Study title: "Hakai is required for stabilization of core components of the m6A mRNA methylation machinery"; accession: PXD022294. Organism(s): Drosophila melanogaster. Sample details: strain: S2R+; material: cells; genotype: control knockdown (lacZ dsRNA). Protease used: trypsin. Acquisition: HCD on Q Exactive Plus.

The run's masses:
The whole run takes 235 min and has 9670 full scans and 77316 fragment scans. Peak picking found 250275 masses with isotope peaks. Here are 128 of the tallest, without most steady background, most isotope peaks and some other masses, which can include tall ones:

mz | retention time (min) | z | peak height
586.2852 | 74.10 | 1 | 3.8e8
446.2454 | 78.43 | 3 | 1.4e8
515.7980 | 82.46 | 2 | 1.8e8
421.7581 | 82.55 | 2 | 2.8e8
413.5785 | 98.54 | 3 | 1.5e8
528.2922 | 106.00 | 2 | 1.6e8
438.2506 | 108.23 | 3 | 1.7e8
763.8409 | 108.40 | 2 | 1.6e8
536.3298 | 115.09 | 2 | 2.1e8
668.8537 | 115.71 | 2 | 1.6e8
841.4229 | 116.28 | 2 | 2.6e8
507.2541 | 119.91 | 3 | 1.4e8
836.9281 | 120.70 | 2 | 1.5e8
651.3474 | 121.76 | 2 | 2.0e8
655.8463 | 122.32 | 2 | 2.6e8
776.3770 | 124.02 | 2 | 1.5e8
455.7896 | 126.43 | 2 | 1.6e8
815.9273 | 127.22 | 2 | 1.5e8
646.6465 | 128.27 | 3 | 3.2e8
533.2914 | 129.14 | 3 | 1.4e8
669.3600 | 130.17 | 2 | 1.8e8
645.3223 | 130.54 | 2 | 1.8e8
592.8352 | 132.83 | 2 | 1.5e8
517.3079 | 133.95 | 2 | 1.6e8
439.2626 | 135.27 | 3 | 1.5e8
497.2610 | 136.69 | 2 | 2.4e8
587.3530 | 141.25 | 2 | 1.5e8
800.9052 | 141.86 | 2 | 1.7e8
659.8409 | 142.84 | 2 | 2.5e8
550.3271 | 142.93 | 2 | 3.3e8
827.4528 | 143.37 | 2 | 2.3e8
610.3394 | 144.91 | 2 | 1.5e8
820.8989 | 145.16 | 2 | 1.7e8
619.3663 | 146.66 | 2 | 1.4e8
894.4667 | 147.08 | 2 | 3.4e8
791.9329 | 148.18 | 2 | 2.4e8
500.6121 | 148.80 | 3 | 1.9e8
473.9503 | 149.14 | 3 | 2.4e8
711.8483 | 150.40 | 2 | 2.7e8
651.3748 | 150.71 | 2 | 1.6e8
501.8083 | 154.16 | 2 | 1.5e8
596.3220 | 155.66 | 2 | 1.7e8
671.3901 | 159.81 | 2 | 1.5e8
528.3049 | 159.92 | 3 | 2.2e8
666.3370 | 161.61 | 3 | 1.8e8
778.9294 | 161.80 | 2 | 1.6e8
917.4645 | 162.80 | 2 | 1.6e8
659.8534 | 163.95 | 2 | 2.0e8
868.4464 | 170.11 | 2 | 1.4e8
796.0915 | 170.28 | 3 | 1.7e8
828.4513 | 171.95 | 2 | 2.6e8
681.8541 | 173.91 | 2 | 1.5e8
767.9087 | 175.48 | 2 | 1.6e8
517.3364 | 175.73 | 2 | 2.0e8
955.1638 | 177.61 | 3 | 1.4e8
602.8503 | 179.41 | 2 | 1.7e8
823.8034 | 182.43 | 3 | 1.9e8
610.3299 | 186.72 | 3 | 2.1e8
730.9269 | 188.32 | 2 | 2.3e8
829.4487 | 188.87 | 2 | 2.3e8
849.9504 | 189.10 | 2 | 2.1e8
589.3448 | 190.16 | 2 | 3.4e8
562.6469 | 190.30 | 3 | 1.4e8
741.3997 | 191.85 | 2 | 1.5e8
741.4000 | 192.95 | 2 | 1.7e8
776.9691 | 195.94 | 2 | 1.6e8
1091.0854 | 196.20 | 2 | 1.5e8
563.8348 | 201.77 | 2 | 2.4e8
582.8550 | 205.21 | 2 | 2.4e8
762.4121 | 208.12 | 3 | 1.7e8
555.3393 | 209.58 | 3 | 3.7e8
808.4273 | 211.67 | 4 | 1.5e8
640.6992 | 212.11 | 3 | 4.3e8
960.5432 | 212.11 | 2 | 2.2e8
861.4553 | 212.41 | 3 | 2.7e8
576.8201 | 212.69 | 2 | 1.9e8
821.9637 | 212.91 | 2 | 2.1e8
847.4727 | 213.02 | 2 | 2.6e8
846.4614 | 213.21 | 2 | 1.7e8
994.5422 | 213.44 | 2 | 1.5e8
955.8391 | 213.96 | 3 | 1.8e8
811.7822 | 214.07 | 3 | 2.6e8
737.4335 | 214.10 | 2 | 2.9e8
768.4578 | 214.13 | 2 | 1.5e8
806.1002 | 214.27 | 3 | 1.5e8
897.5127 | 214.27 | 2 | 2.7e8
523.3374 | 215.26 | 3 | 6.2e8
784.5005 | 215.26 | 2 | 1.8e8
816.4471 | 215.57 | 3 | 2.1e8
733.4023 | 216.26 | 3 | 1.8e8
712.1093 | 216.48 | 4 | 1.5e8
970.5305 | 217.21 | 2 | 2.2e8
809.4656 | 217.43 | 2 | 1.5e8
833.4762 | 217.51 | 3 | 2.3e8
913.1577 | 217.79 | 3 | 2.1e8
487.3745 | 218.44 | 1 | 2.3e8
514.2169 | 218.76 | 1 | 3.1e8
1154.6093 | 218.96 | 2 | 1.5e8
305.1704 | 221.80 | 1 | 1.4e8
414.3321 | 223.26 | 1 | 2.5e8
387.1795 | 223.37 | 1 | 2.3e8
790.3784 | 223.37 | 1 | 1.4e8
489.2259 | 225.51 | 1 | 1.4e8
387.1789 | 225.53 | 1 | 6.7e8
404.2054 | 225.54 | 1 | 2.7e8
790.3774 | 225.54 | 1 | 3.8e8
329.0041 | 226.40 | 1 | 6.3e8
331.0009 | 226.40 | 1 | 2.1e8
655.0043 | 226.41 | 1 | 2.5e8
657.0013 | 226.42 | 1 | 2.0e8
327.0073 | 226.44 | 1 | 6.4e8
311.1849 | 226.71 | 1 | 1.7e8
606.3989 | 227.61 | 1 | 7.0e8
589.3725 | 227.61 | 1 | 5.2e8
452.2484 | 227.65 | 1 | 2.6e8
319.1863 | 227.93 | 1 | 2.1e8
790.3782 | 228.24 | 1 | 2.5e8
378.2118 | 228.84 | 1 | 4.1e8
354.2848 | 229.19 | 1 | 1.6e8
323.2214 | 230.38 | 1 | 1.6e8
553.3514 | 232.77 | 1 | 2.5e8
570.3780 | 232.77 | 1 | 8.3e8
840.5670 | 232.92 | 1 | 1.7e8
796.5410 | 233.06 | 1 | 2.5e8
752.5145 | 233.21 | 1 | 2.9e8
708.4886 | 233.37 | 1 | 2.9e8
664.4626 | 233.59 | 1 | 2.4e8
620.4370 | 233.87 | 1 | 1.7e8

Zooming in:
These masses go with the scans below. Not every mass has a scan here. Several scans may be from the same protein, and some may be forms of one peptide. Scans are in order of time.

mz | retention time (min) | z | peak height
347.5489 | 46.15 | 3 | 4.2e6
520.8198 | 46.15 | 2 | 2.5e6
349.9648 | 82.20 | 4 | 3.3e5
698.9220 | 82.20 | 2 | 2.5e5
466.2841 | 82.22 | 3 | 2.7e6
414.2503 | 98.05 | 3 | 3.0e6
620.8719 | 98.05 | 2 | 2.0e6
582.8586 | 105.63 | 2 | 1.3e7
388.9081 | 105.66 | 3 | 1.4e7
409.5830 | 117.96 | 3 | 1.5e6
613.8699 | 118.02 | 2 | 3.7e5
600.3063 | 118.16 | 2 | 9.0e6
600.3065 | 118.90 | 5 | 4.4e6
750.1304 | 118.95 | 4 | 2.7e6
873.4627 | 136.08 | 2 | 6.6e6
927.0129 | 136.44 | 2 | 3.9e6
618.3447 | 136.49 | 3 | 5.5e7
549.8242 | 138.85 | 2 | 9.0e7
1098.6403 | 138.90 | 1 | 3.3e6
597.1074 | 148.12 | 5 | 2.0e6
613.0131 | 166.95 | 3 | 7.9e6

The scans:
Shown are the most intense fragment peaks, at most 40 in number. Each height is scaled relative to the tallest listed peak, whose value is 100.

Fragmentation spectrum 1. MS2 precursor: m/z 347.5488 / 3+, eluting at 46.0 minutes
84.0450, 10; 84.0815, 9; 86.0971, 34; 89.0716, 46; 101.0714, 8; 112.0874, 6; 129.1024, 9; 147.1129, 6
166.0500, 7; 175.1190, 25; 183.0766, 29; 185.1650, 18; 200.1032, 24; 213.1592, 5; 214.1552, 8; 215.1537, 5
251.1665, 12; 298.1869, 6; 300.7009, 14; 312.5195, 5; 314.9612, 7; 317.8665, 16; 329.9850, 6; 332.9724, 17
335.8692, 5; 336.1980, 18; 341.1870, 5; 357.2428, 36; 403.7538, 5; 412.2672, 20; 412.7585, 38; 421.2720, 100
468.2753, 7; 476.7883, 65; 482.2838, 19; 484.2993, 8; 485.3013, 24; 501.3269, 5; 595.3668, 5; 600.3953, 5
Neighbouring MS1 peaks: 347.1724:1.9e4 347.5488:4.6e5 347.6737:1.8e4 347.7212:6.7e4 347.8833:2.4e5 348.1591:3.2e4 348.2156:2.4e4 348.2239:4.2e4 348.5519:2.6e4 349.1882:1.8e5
Peptide: AQQLVAVRR - 99%
Fragment annotation: 84.0450: imm Q-NH3 | 86.0971: imm L/I | 101.0714: imm Q | 112.0874: imm R-NH3 | 175.1190: y(1) | 183.0766: b(2)-NH3 | 185.1650: internal LV-CO | 200.1032: b(2) | 213.1592: internal LV | 251.1665: y(4)²⁺ | 300.7009: y(5)²⁺ | 357.2428: y(6)²⁺ | 412.7585: y(7)-NH3²⁺ | 421.2720: y(7)²⁺ | 476.7883: y(8)-NH3²⁺ | 484.2993: y(4)-NH3 | 485.3013: y(8)²⁺ | 501.3269: y(4) | 600.3953: y(5)

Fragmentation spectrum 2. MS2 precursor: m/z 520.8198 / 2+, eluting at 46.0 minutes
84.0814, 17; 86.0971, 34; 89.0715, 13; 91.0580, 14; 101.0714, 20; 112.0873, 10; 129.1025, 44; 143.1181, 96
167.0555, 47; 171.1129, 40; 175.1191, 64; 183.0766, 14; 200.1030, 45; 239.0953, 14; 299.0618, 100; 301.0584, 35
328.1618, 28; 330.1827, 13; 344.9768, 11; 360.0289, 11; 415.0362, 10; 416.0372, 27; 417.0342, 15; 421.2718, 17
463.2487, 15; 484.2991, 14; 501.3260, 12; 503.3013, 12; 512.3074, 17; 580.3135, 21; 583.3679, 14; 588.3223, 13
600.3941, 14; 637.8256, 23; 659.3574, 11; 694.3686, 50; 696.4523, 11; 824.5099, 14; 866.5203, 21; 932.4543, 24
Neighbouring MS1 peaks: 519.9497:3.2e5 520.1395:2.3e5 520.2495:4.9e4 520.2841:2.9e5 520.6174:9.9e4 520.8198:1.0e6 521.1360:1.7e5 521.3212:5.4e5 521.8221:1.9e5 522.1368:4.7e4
Same neutral mass as scan 1, at another charge and at about the same time. Recurring here: scan 1's b(2), y(1), y(4), y(5) and y(7)²⁺.
Peptide: AQQLVAVRR - 99%
Fragment annotation: 86.0971: imm L/I | 101.0714: imm Q | 112.0873: imm R-NH3 | 175.1191: y(1) | 183.0766: b(2)-NH3 | 200.1030: b(2) | 328.1618: b(3) | 421.2718: y(7)²⁺ | 484.2991: y(4)-NH3 | 501.3260: y(4) | 512.3074: parent-NH3²⁺ | 583.3679: y(5)-NH3 | 600.3941: y(5) | 696.4523: y(6)-NH3 | 824.5099: y(7)-NH3 | 866.5203: b(8)

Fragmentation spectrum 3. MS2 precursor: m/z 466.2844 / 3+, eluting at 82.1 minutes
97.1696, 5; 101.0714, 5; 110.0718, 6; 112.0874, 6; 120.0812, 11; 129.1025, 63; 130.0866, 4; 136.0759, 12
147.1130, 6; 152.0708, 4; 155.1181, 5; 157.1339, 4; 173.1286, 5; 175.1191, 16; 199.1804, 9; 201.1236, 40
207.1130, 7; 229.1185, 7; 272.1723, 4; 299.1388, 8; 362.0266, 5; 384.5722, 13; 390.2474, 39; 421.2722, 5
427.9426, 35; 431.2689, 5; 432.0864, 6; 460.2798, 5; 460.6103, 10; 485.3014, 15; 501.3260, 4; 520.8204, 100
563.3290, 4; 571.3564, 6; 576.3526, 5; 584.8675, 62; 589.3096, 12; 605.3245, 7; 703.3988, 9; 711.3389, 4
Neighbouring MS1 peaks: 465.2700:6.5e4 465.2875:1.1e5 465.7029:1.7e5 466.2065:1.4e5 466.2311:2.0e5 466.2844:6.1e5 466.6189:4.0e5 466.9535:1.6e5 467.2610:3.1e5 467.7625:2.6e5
Against scan 2, this peptide measures about 356.21 Da heavier. Shared peaks include scan 2's y(1), y(4) and y(7)²⁺.
Peptide: DLKAQQLVAVRR - 99%
Fragment annotation: 101.0714: imm Q | 112.0874: imm R-NH3 | 175.1191: y(1) | 201.1236: a(2) | 229.1185: b(2) | 390.2474: y(10)³⁺ | 421.2722: y(7)²⁺ | 427.9426: y(11)³⁺ | 460.2798: parent-H2O³⁺ | 460.6103: parent-NH3³⁺ | 485.3014: y(8)²⁺ | 501.3260: y(4) | 520.8204: y(9)²⁺ | 576.3526: y(10)-NH3²⁺ | 584.8675: y(10)²⁺

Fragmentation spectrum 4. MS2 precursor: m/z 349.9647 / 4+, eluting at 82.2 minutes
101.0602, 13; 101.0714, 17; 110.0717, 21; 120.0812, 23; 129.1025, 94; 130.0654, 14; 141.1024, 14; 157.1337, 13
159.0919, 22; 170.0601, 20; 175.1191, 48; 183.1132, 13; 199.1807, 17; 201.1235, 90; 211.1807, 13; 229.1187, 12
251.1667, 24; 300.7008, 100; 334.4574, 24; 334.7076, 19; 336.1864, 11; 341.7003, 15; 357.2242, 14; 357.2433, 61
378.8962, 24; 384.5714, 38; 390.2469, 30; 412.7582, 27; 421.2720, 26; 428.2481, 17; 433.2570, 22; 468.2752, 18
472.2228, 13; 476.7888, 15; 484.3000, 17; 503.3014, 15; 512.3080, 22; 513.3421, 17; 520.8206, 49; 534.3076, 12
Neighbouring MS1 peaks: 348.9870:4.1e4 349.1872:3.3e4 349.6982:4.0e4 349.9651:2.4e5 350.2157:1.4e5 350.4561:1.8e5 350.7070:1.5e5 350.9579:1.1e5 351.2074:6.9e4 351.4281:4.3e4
The same neutral mass as scan 3, in a different charge state and at about the same time. Recurring here: scan 3's b(2), y(1), y(7)²⁺, y(9)²⁺ and y(10)³⁺.
Peptide: DLKAQQLVAVRR - 99%
Fragment annotation: 101.0714: imm Q | 175.1191: y(1) | 201.1235: a(2) | 229.1187: b(2) | 251.1667: y(4)²⁺ | 300.7008: y(5)²⁺ | 357.2433: y(6)²⁺ | 390.2469: y(10)³⁺ | 412.7582: y(7)-NH3²⁺ | 421.2720: y(7)²⁺ | 428.2481: b(4) | 476.7888: y(8)-NH3²⁺ | 484.3000: y(4)-NH3 | 512.3080: y(9)-NH3²⁺ | 520.8206: y(9)²⁺

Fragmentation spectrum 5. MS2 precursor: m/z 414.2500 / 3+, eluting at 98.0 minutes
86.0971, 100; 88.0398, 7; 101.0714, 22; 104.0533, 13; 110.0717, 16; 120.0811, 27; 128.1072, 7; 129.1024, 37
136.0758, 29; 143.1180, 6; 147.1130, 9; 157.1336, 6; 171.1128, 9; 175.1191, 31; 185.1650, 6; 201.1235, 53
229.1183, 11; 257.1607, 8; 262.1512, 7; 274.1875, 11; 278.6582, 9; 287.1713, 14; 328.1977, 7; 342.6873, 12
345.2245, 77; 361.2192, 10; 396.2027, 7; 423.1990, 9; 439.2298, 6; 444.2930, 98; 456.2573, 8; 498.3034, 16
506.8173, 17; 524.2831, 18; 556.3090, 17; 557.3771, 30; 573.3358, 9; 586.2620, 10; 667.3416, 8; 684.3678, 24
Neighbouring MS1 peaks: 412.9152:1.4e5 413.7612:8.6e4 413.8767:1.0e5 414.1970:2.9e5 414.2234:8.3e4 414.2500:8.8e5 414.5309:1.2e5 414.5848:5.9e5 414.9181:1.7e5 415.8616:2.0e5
Compared with scan 3, the neutral mass is about 156.10 Da lighter. Recurring here: that scan's b(2) and y(1). Shifted by that mass, divided by the ion's charge: scan 3's y(4) to 345.2245 (y(3) here), y(10)²⁺ to 506.8173 (y(9)²⁺ here).
Peptide: DLKAQQLVAVR - 99%
Fragment annotation: 86.0971: imm L/I | 88.0398: a(1) | 101.0714: imm Q | 143.1180: internal VA-CO | 171.1128: internal VA | 175.1191: y(1) | 201.1235: a(2) | 229.1183: b(2) | 257.1607: y(2)-NH3 | 274.1875: y(2) | 278.6582: b(5)²⁺ | 328.1977: y(3)-NH3 | 342.6873: b(6)²⁺ | 345.2245: y(3) | 444.2930: y(4) | 456.2573: internal KAQQ | 498.3034: y(9)-NH3²⁺ | 506.8173: y(9)²⁺ | 556.3090: b(5) | 557.3771: y(5) | 667.3416: b(6)-NH3 | 684.3678: b(6)
Probable co-eluting peptide: HDGLYMYVSR, 3+, precursor 414.20. Ions: 262.1512: y(2) | 361.2192: y(3) | 423.1990: b(4) | 524.2831: y(4) | 586.2620: b(5)

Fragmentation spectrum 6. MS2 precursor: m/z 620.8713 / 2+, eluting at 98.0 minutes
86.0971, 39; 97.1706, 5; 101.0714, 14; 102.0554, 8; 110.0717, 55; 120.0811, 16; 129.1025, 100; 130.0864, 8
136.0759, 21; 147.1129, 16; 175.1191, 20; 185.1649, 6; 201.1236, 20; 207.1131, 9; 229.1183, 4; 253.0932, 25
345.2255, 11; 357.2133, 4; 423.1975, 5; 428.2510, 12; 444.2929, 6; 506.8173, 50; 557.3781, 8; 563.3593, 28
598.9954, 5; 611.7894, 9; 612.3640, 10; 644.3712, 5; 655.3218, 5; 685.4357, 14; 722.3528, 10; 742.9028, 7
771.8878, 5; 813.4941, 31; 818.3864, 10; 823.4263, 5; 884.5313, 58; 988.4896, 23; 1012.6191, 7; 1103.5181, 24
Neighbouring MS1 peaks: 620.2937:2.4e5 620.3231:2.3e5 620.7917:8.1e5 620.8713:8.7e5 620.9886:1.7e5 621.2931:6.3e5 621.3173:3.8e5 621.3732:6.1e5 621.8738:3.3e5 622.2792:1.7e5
Same neutral mass as scan 5, at another charge and at about the same time. Recurring here: that scan's b(2), y(1), y(3), y(4), y(5) and y(9)²⁺.
Peptide: DLKAQQLVAVR - 99%
Fragment annotation: 86.0971: imm L/I | 101.0714: imm Q | 175.1191: y(1) | 201.1236: a(2) | 229.1183: b(2) | 345.2255: y(3) | 357.2133: b(3) | 428.2510: b(4) | 444.2929: y(4) | 506.8173: y(9)²⁺ | 557.3781: y(5) | 563.3593: y(10)²⁺ | 612.3640: parent-NH3²⁺ | 685.4357: y(6) | 813.4941: y(7) | 884.5313: y(8) | 1012.6191: y(9)
Probable co-eluting peptide: HDGLYMYVSR, 2+, precursor 620.79. Ions: 253.0932: b(2) | 423.1975: b(4) | 655.3218: y(5) | 818.3864: y(6) | 988.4896: y(8) | 1103.5181: y(9)

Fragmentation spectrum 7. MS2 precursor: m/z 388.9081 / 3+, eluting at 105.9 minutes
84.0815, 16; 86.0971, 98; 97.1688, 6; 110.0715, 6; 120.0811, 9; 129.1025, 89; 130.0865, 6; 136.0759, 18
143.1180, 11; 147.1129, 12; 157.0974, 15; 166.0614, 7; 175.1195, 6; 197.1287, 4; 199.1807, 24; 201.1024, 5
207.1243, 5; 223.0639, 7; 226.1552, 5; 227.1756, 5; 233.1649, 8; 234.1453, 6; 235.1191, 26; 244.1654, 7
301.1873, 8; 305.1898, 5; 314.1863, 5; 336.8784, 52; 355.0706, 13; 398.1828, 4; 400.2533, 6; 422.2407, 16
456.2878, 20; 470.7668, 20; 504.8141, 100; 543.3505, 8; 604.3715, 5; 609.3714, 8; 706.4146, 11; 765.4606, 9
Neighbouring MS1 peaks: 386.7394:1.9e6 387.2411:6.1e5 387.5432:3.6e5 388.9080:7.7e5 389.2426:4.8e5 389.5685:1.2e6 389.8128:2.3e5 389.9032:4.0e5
Peptide: GVPLRLEVGPK - 99%
Fragment annotation: 84.0815: imm K-NH3 | 86.0971: imm L/I | 129.1025: a(2) | 130.0865: y(1)-NH3 | 147.1129: y(1) | 157.0974: b(2) | 197.1287: internal VP | 226.1552: a(3) | 244.1654: y(2) | 301.1873: y(3) | 336.8784: y(9)³⁺ | 400.2533: y(4) | 456.2878: y(8)²⁺ | 504.8141: y(9)²⁺ | 609.3714: internal PLRLE | 765.4606: b(7)

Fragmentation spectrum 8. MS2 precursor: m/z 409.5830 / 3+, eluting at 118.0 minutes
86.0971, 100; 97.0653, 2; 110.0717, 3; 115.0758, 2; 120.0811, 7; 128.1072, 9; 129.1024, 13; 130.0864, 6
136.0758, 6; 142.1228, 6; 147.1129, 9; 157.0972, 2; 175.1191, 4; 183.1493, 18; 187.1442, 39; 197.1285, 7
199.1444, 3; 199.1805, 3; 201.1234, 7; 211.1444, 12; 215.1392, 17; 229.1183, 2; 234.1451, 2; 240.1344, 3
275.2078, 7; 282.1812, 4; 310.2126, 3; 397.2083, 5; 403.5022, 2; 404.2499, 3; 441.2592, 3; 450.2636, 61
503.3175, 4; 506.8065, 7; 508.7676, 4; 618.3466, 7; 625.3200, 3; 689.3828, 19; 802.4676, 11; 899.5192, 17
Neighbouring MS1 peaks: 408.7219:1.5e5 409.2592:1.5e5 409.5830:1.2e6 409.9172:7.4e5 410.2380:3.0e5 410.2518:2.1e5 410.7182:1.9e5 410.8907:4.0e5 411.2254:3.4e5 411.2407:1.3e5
Peptide: ITIPLADVEKK - 99%
Fragment annotation: 86.0971: imm L/I | 129.1024: y(1)-H2O | 130.0864: y(1)-NH3 | 147.1129: y(1) | 183.1493: internal IP-CO | 187.1442: a(2) | 197.1285: b(2)-H2O | 201.1234: internal VE-CO | 211.1444: internal IP | 215.1392: b(2) | 229.1183: internal VE | 275.2078: y(2) | 282.1812: internal PLA | 310.2126: b(3)-H2O | 397.2083: internal PLAD | 404.2499: y(3) | 441.2592: y(8)-H2O²⁺ | 450.2636: y(8)²⁺ | 503.3175: y(4) | 506.8065: y(9)²⁺ | 618.3466: y(5) | 625.3200: internal PLADVE | 689.3828: y(6) | 802.4676: y(7) | 899.5192: y(8)

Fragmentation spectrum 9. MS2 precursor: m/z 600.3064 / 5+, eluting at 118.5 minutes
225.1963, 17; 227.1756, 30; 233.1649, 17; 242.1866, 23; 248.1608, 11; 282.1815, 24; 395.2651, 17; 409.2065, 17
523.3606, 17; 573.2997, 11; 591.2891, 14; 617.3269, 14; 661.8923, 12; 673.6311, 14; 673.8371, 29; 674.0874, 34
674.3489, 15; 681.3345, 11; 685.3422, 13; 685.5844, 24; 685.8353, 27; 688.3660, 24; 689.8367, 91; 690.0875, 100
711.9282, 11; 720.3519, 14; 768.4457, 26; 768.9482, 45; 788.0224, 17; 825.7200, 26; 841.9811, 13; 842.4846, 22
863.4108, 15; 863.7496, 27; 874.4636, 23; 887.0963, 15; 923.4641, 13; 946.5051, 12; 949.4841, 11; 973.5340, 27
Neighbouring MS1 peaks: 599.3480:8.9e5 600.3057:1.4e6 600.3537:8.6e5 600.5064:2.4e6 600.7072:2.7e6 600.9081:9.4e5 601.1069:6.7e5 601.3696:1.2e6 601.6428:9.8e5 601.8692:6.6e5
Peptide: KIPALLETIHESM[Oxidation]LNKAQEDM[Oxidation]TSHTK - 90%
Fragment annotation: 242.1866: b(2) | 248.1608: y(2) | 523.3606: b(5) | 573.2997: y(5) | 673.6311: y(17)³⁺ | 788.0224: y(20)³⁺ | 825.7200: y(21)³⁺ | 863.4108: y(22)³⁺ | 863.7496: y(22)³⁺ isotope | 887.0963: y(23)³⁺
Probable co-eluting peptide: LLVSVAGDGQLK, 2+, precursor 600.35. Ions: 227.1756: b(2) | 617.3269: y(6) | 688.3660: y(7) | 874.4636: y(9) | 973.5340: y(10)

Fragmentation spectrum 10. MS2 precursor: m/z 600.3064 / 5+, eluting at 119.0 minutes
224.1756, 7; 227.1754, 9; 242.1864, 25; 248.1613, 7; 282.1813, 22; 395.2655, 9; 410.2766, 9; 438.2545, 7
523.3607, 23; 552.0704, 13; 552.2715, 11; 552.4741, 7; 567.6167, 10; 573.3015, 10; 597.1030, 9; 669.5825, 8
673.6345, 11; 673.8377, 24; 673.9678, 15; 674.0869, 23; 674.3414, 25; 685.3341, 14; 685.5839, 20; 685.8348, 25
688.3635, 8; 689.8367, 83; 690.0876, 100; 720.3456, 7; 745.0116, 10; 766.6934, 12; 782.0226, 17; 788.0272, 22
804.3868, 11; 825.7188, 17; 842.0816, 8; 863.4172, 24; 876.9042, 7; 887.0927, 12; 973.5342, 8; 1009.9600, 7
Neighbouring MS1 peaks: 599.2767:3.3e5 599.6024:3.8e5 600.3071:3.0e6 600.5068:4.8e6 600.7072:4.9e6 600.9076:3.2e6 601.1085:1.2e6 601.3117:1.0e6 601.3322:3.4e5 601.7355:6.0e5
Same precursor as scan 9. Recurring here: scan 9's b(5), y(2), y(5), y(17)³⁺, y(20)³⁺, y(21)³⁺, y(22)³⁺ and y(23)³⁺.
Peptide: KIPALLETIHESM[Oxidation]LNKAQEDM[Oxidation]TSHTK - 90%
Fragment annotation: 224.1756: b(2)-H2O | 242.1864: b(2) | 248.1613: y(2) | 282.1813: internal IPA | 395.2655: internal IPAL | 410.2766: b(4) | 523.3607: b(5) | 552.0704: y(24)⁵⁺ | 552.2715: y(24)⁵⁺ isotope | 552.4741: y(24)⁵⁺ 2nd isotope | 573.3015: y(5) | 673.6345: y(17)³⁺ | 673.9678: y(17)³⁺ isotope | 720.3456: y(6) | 745.0116: y(19)³⁺ | 788.0272: y(20)³⁺ | 825.7188: y(21)³⁺ | 863.4172: y(22)³⁺ | 876.9042: y(15)²⁺ | 887.0927: y(23)³⁺ | 1009.9600: y(17)²⁺

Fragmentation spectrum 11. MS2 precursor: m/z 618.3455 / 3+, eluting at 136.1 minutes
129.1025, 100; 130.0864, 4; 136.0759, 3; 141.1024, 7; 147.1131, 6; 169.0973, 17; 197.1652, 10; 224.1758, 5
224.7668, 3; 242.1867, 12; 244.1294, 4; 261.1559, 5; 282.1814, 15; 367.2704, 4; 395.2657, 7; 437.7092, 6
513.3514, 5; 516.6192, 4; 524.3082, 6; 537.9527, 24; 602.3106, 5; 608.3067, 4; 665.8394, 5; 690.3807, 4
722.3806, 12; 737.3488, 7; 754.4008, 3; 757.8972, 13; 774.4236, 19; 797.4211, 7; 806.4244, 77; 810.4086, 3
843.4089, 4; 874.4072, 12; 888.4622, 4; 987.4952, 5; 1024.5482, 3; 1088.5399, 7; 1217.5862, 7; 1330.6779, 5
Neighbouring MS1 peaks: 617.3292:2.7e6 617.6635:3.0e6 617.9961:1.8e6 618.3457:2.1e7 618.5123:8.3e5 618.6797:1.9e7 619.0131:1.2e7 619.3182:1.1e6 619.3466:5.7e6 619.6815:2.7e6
Peptide: KIPALLETIHESM[Oxidation]LNK - 99%
Fragment annotation: 129.1025: y(1)-H2O | 130.0864: y(1)-NH3 | 141.1024: internal PA-CO | 147.1131: y(1) | 169.0973: internal PA | 224.1758: b(2)-H2O | 242.1867: b(2) | 244.1294: y(2)-NH3 | 261.1559: y(2) | 282.1814: internal IPA | 395.2657: internal IPAL | 437.7092: y(7)²⁺ | 524.3082: internal PALLE | 537.9527: y(14)³⁺ | 608.3067: y(5) | 665.8394: y(11)²⁺ | 690.3807: y(12)-CH4SO²⁺ | 722.3806: y(12)²⁺ | 737.3488: y(6) | 757.8972: y(13)²⁺ | 774.4236: y(14)-CH4SO²⁺ | 797.4211: y(14)-H2O²⁺ | 806.4244: y(14)²⁺ | 810.4086: y(7)-CH4SO | 874.4072: y(7) | 987.4952: y(8) | 1024.5482: y(9)-CH4SO | 1088.5399: y(9) | 1217.5862: y(10) | 1330.6779: y(11)

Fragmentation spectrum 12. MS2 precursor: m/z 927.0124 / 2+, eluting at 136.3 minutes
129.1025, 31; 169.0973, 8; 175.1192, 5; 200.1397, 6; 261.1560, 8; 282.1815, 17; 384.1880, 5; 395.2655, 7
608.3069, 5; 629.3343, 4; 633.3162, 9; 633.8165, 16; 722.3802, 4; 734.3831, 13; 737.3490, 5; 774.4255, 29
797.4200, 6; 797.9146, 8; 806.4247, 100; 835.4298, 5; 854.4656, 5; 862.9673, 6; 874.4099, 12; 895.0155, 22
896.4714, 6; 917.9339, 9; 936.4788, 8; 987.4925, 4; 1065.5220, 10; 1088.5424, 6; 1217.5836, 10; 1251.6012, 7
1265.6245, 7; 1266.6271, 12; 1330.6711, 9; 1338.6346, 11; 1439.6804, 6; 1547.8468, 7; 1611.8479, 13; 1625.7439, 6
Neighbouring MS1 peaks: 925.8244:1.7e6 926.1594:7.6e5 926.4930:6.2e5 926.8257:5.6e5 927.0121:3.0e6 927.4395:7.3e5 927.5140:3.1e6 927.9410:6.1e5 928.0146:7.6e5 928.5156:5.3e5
The same neutral mass as scan 11, in a different charge state and at about the same time. Shared peaks include scan 11's y(6), y(7), y(8), y(9), y(10), y(11), y(12)²⁺ and y(14)²⁺.
Peptide: KIPALLETIHESM[Oxidation]LNK - 99%
Fragment annotation: 129.1025: y(1)-H2O | 169.0973: internal PA | 261.1560: y(2) | 282.1815: internal IPA | 395.2655: internal IPAL | 608.3069: y(5) | 722.3802: y(12)²⁺ | 737.3490: y(6) | 774.4255: y(14)-CH4SO²⁺ | 797.4200: y(14)-H2O²⁺ | 797.9146: y(14)-NH3²⁺ | 806.4247: y(14)²⁺ | 862.9673: y(15)²⁺ | 874.4099: y(7) | 895.0155: parent-CH4SO²⁺ | 987.4925: y(8) | 1088.5424: y(9) | 1217.5836: y(10) | 1330.6711: y(11) | 1547.8468: y(14)-CH4SO | 1611.8479: y(14)

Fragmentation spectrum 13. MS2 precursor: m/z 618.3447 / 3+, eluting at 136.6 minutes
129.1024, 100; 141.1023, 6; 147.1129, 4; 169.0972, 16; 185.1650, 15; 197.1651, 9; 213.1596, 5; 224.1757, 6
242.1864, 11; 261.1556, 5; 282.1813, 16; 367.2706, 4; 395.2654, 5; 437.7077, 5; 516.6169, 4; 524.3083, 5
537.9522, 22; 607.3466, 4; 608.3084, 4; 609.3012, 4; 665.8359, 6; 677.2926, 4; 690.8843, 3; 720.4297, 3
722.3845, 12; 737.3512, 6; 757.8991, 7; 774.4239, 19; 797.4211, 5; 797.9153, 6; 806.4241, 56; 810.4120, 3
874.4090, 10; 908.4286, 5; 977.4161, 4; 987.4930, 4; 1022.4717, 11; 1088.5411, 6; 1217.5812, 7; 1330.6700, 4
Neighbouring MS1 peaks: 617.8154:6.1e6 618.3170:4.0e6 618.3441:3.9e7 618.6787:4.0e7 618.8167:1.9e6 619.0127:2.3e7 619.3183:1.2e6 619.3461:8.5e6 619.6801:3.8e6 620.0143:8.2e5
The same neutral mass as scan 12, in a different charge state and at about the same time. Recurring here: that scan's y(6), y(7), y(8), y(9), y(10), y(11), y(12)²⁺ and y(14)²⁺.
Peptide: KIPALLETIHESM[Oxidation]LNK - 99%
Fragment annotation: 129.1024: y(1)-H2O | 147.1129: y(1) | 224.1757: b(2)-H2O | 242.1864: b(2) | 261.1556: y(2) | 282.1813: internal IPA | 395.2654: internal IPAL | 437.7077: y(7)²⁺ | 524.3083: internal PALLE | 537.9522: y(14)³⁺ | 608.3084: y(5) | 609.3012: y(10)²⁺ | 665.8359: y(11)²⁺ | 722.3845: y(12)²⁺ | 737.3512: y(6) | 757.8991: y(13)²⁺ | 774.4239: y(14)-CH4SO²⁺ | 797.4211: y(14)-H2O²⁺ | 797.9153: y(14)-NH3²⁺ | 806.4241: y(14)²⁺ | 810.4120: y(7)-CH4SO | 874.4090: y(7) | 987.4930: y(8) | 1088.5411: y(9) | 1217.5812: y(10) | 1330.6700: y(11)

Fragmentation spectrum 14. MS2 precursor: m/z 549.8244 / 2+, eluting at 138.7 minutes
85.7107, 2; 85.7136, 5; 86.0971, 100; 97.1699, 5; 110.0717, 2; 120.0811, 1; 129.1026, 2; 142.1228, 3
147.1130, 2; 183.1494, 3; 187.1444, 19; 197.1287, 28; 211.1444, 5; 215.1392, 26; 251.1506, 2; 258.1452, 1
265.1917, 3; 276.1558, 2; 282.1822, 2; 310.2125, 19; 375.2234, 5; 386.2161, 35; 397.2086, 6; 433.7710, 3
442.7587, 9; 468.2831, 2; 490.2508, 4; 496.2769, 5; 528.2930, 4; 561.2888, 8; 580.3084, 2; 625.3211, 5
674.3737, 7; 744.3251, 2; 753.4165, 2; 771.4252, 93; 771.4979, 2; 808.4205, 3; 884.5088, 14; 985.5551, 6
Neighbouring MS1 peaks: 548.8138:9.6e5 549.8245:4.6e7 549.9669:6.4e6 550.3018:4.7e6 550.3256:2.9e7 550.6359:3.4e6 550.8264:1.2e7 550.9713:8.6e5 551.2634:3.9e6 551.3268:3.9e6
Compared with scan 8, the neutral mass is about 128.09 Da lighter. Shared peaks include scan 8's b(2) and y(1). Shifted by that mass: that scan's y(3) to 276.1558 (y(2) here), y(4) to 375.2234 (y(3) here), y(5) to 490.2508 (y(4) here), y(6) to 561.2888 (y(5) here), y(7) to 674.3737 (y(6) here).
Peptide: ITIPLADVEK - 99%
Fragment annotation: 86.0971: imm L/I | 129.1026: y(1)-H2O | 147.1130: y(1) | 183.1494: internal IP-CO | 187.1444: a(2) | 197.1287: b(2)-H2O | 211.1444: internal IP | 215.1392: b(2) | 258.1452: y(2)-H2O | 276.1558: y(2) | 282.1822: internal PLA | 310.2125: b(3)-H2O | 375.2234: y(3) | 386.2161: y(7)²⁺ | 397.2086: internal PLAD | 442.7587: y(8)²⁺ | 490.2508: y(4) | 496.2769: internal PLADV | 561.2888: y(5) | 625.3211: internal PLADVE | 674.3737: y(6) | 753.4165: y(7)-H2O | 771.4252: y(7) | 884.5088: y(8) | 985.5551: y(9)

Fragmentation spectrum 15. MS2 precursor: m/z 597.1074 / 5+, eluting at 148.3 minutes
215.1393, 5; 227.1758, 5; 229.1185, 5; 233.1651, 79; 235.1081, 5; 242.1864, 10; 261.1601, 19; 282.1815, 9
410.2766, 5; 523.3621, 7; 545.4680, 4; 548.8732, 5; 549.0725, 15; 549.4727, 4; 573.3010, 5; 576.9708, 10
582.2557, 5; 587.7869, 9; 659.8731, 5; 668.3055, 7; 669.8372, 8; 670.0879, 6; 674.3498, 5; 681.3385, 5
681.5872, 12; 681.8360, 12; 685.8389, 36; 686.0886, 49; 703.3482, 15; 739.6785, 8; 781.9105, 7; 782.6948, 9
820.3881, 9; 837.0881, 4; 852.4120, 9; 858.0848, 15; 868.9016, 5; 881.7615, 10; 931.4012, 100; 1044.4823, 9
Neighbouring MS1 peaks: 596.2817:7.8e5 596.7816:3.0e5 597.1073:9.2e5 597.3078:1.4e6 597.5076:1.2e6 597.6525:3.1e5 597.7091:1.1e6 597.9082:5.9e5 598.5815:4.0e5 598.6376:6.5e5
Compared with scan 9, the neutral mass is about 16.00 Da lighter. Shared peaks include that scan's b(2), b(5) and y(5). Shifted by that mass, divided by the ion's charge: that scan's y(17)³⁺ to 668.3055, y(20)³⁺ to 782.6948, y(21)³⁺ to 820.3881, y(22)³⁺ to 858.0848, y(23)³⁺ to 881.7615.
Peptide: KIPALLETIHESMLNKAQEDM[Oxidation]TSHTK - 75%; KIPALLETIHESM[Oxidation]LNKAQEDMTSHTK - 15%
The doubt is over which residue is modified.
Fragment annotation under the best match: 242.1864: b(2) | 410.2766: b(4) | 523.3621: b(5) | 548.8732: y(24)⁵⁺ | 549.0725: y(24)⁵⁺ isotope | 573.3010: y(5) | 582.2557: y(10)²⁺ | 668.3055: y(17)³⁺ | 739.6785: y(19)³⁺ | 782.6948: y(20)³⁺ | 820.3881: y(21)³⁺ | 858.0848: y(22)³⁺ | 868.9016: y(15)²⁺ | 881.7615: y(23)³⁺

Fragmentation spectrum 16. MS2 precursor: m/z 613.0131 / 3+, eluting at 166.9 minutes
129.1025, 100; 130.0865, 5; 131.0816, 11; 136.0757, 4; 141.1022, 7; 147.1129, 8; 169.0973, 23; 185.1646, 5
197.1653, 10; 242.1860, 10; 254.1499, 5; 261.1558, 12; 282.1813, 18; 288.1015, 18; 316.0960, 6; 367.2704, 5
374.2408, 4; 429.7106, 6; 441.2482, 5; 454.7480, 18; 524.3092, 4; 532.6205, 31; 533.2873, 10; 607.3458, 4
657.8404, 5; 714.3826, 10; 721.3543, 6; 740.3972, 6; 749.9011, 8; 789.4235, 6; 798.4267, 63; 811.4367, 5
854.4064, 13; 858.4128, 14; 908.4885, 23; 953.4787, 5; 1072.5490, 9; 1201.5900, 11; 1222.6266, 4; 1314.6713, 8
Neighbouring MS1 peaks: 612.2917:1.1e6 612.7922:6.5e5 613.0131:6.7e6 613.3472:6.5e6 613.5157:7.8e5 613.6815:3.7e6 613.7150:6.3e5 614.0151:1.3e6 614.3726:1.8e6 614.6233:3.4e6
Relative to scan 12, this peptide measures about 15.99 Da lighter. The peaks in common include scan 12's y(2). Moved by the same mass: scan 12's y(6) to 721.3543, y(7) to 858.4128, y(9) to 1072.5490, y(10) to 1201.5900, y(11) to 1314.6713.
Peptide: KIPALLETIHESMLNK - 99%
Fragment annotation: 129.1025: y(1)-H2O | 130.0865: y(1)-NH3 | 131.0816: y(2)²⁺ | 147.1129: y(1) | 242.1860: b(2) | 261.1558: y(2) | 282.1813: internal IPA | 374.2408: y(3) | 429.7106: y(7)²⁺ | 524.3092: internal PALLE | 532.6205: y(14)³⁺ | 657.8404: y(11)²⁺ | 714.3826: y(12)²⁺ | 721.3543: y(6) | 749.9011: y(13)²⁺ | 789.4235: y(14)-H2O²⁺ | 798.4267: y(14)²⁺ | 858.4128: y(7) | 1072.5490: y(9) | 1201.5900: y(10) | 1314.6713: y(11)

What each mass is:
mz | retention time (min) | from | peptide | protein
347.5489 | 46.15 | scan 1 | AQQLVAVRR | GluProRS
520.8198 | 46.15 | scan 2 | AQQLVAVRR | GluProRS
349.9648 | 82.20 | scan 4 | DLKAQQLVAVRR | GluProRS
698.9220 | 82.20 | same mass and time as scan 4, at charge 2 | DLKAQQLVAVRR | GluProRS
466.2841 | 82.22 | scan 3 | DLKAQQLVAVRR | GluProRS
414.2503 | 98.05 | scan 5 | DLKAQQLVAVR | GluProRS
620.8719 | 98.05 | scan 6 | DLKAQQLVAVR | GluProRS
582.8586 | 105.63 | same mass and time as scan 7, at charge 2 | GVPLRLEVGPK | GluProRS
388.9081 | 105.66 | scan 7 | GVPLRLEVGPK | GluProRS
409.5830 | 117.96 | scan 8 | ITIPLADVEKK | GluProRS
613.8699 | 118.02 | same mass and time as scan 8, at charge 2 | ITIPLADVEKK | GluProRS
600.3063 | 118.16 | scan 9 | KIPALLETIHESM[Oxidation]LNKAQEDM[Oxidation]TSHTK | GluProRS
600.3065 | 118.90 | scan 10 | KIPALLETIHESM[Oxidation]LNKAQEDM[Oxidation]TSHTK | GluProRS
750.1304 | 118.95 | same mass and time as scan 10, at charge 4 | KIPALLETIHESM[Oxidation]LNKAQEDM[Oxidation]TSHTK | GluProRS
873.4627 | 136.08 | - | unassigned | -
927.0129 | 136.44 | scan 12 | KIPALLETIHESM[Oxidation]LNK | GluProRS
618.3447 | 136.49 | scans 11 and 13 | KIPALLETIHESM[Oxidation]LNK | GluProRS
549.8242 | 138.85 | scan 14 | ITIPLADVEK | GluProRS
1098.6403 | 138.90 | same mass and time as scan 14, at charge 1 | ITIPLADVEK | GluProRS
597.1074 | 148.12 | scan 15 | KIPALLETIHESMLNKAQEDM[Oxidation]TSHTK (site uncertain) | GluProRS
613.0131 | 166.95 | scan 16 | KIPALLETIHESMLNK | GluProRS

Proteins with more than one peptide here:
- Scans 1, 2, 3, 4, 5, 6, 7, 8, 9, 10, 11, 12, 13, 14, 15 and 16: 8 peptides of Bifunctional glutamate/proline--tRNA ligase (GluProRS, P28668). These scans cover residues 1562-1584 and 1590-1625 of its 1714 residues.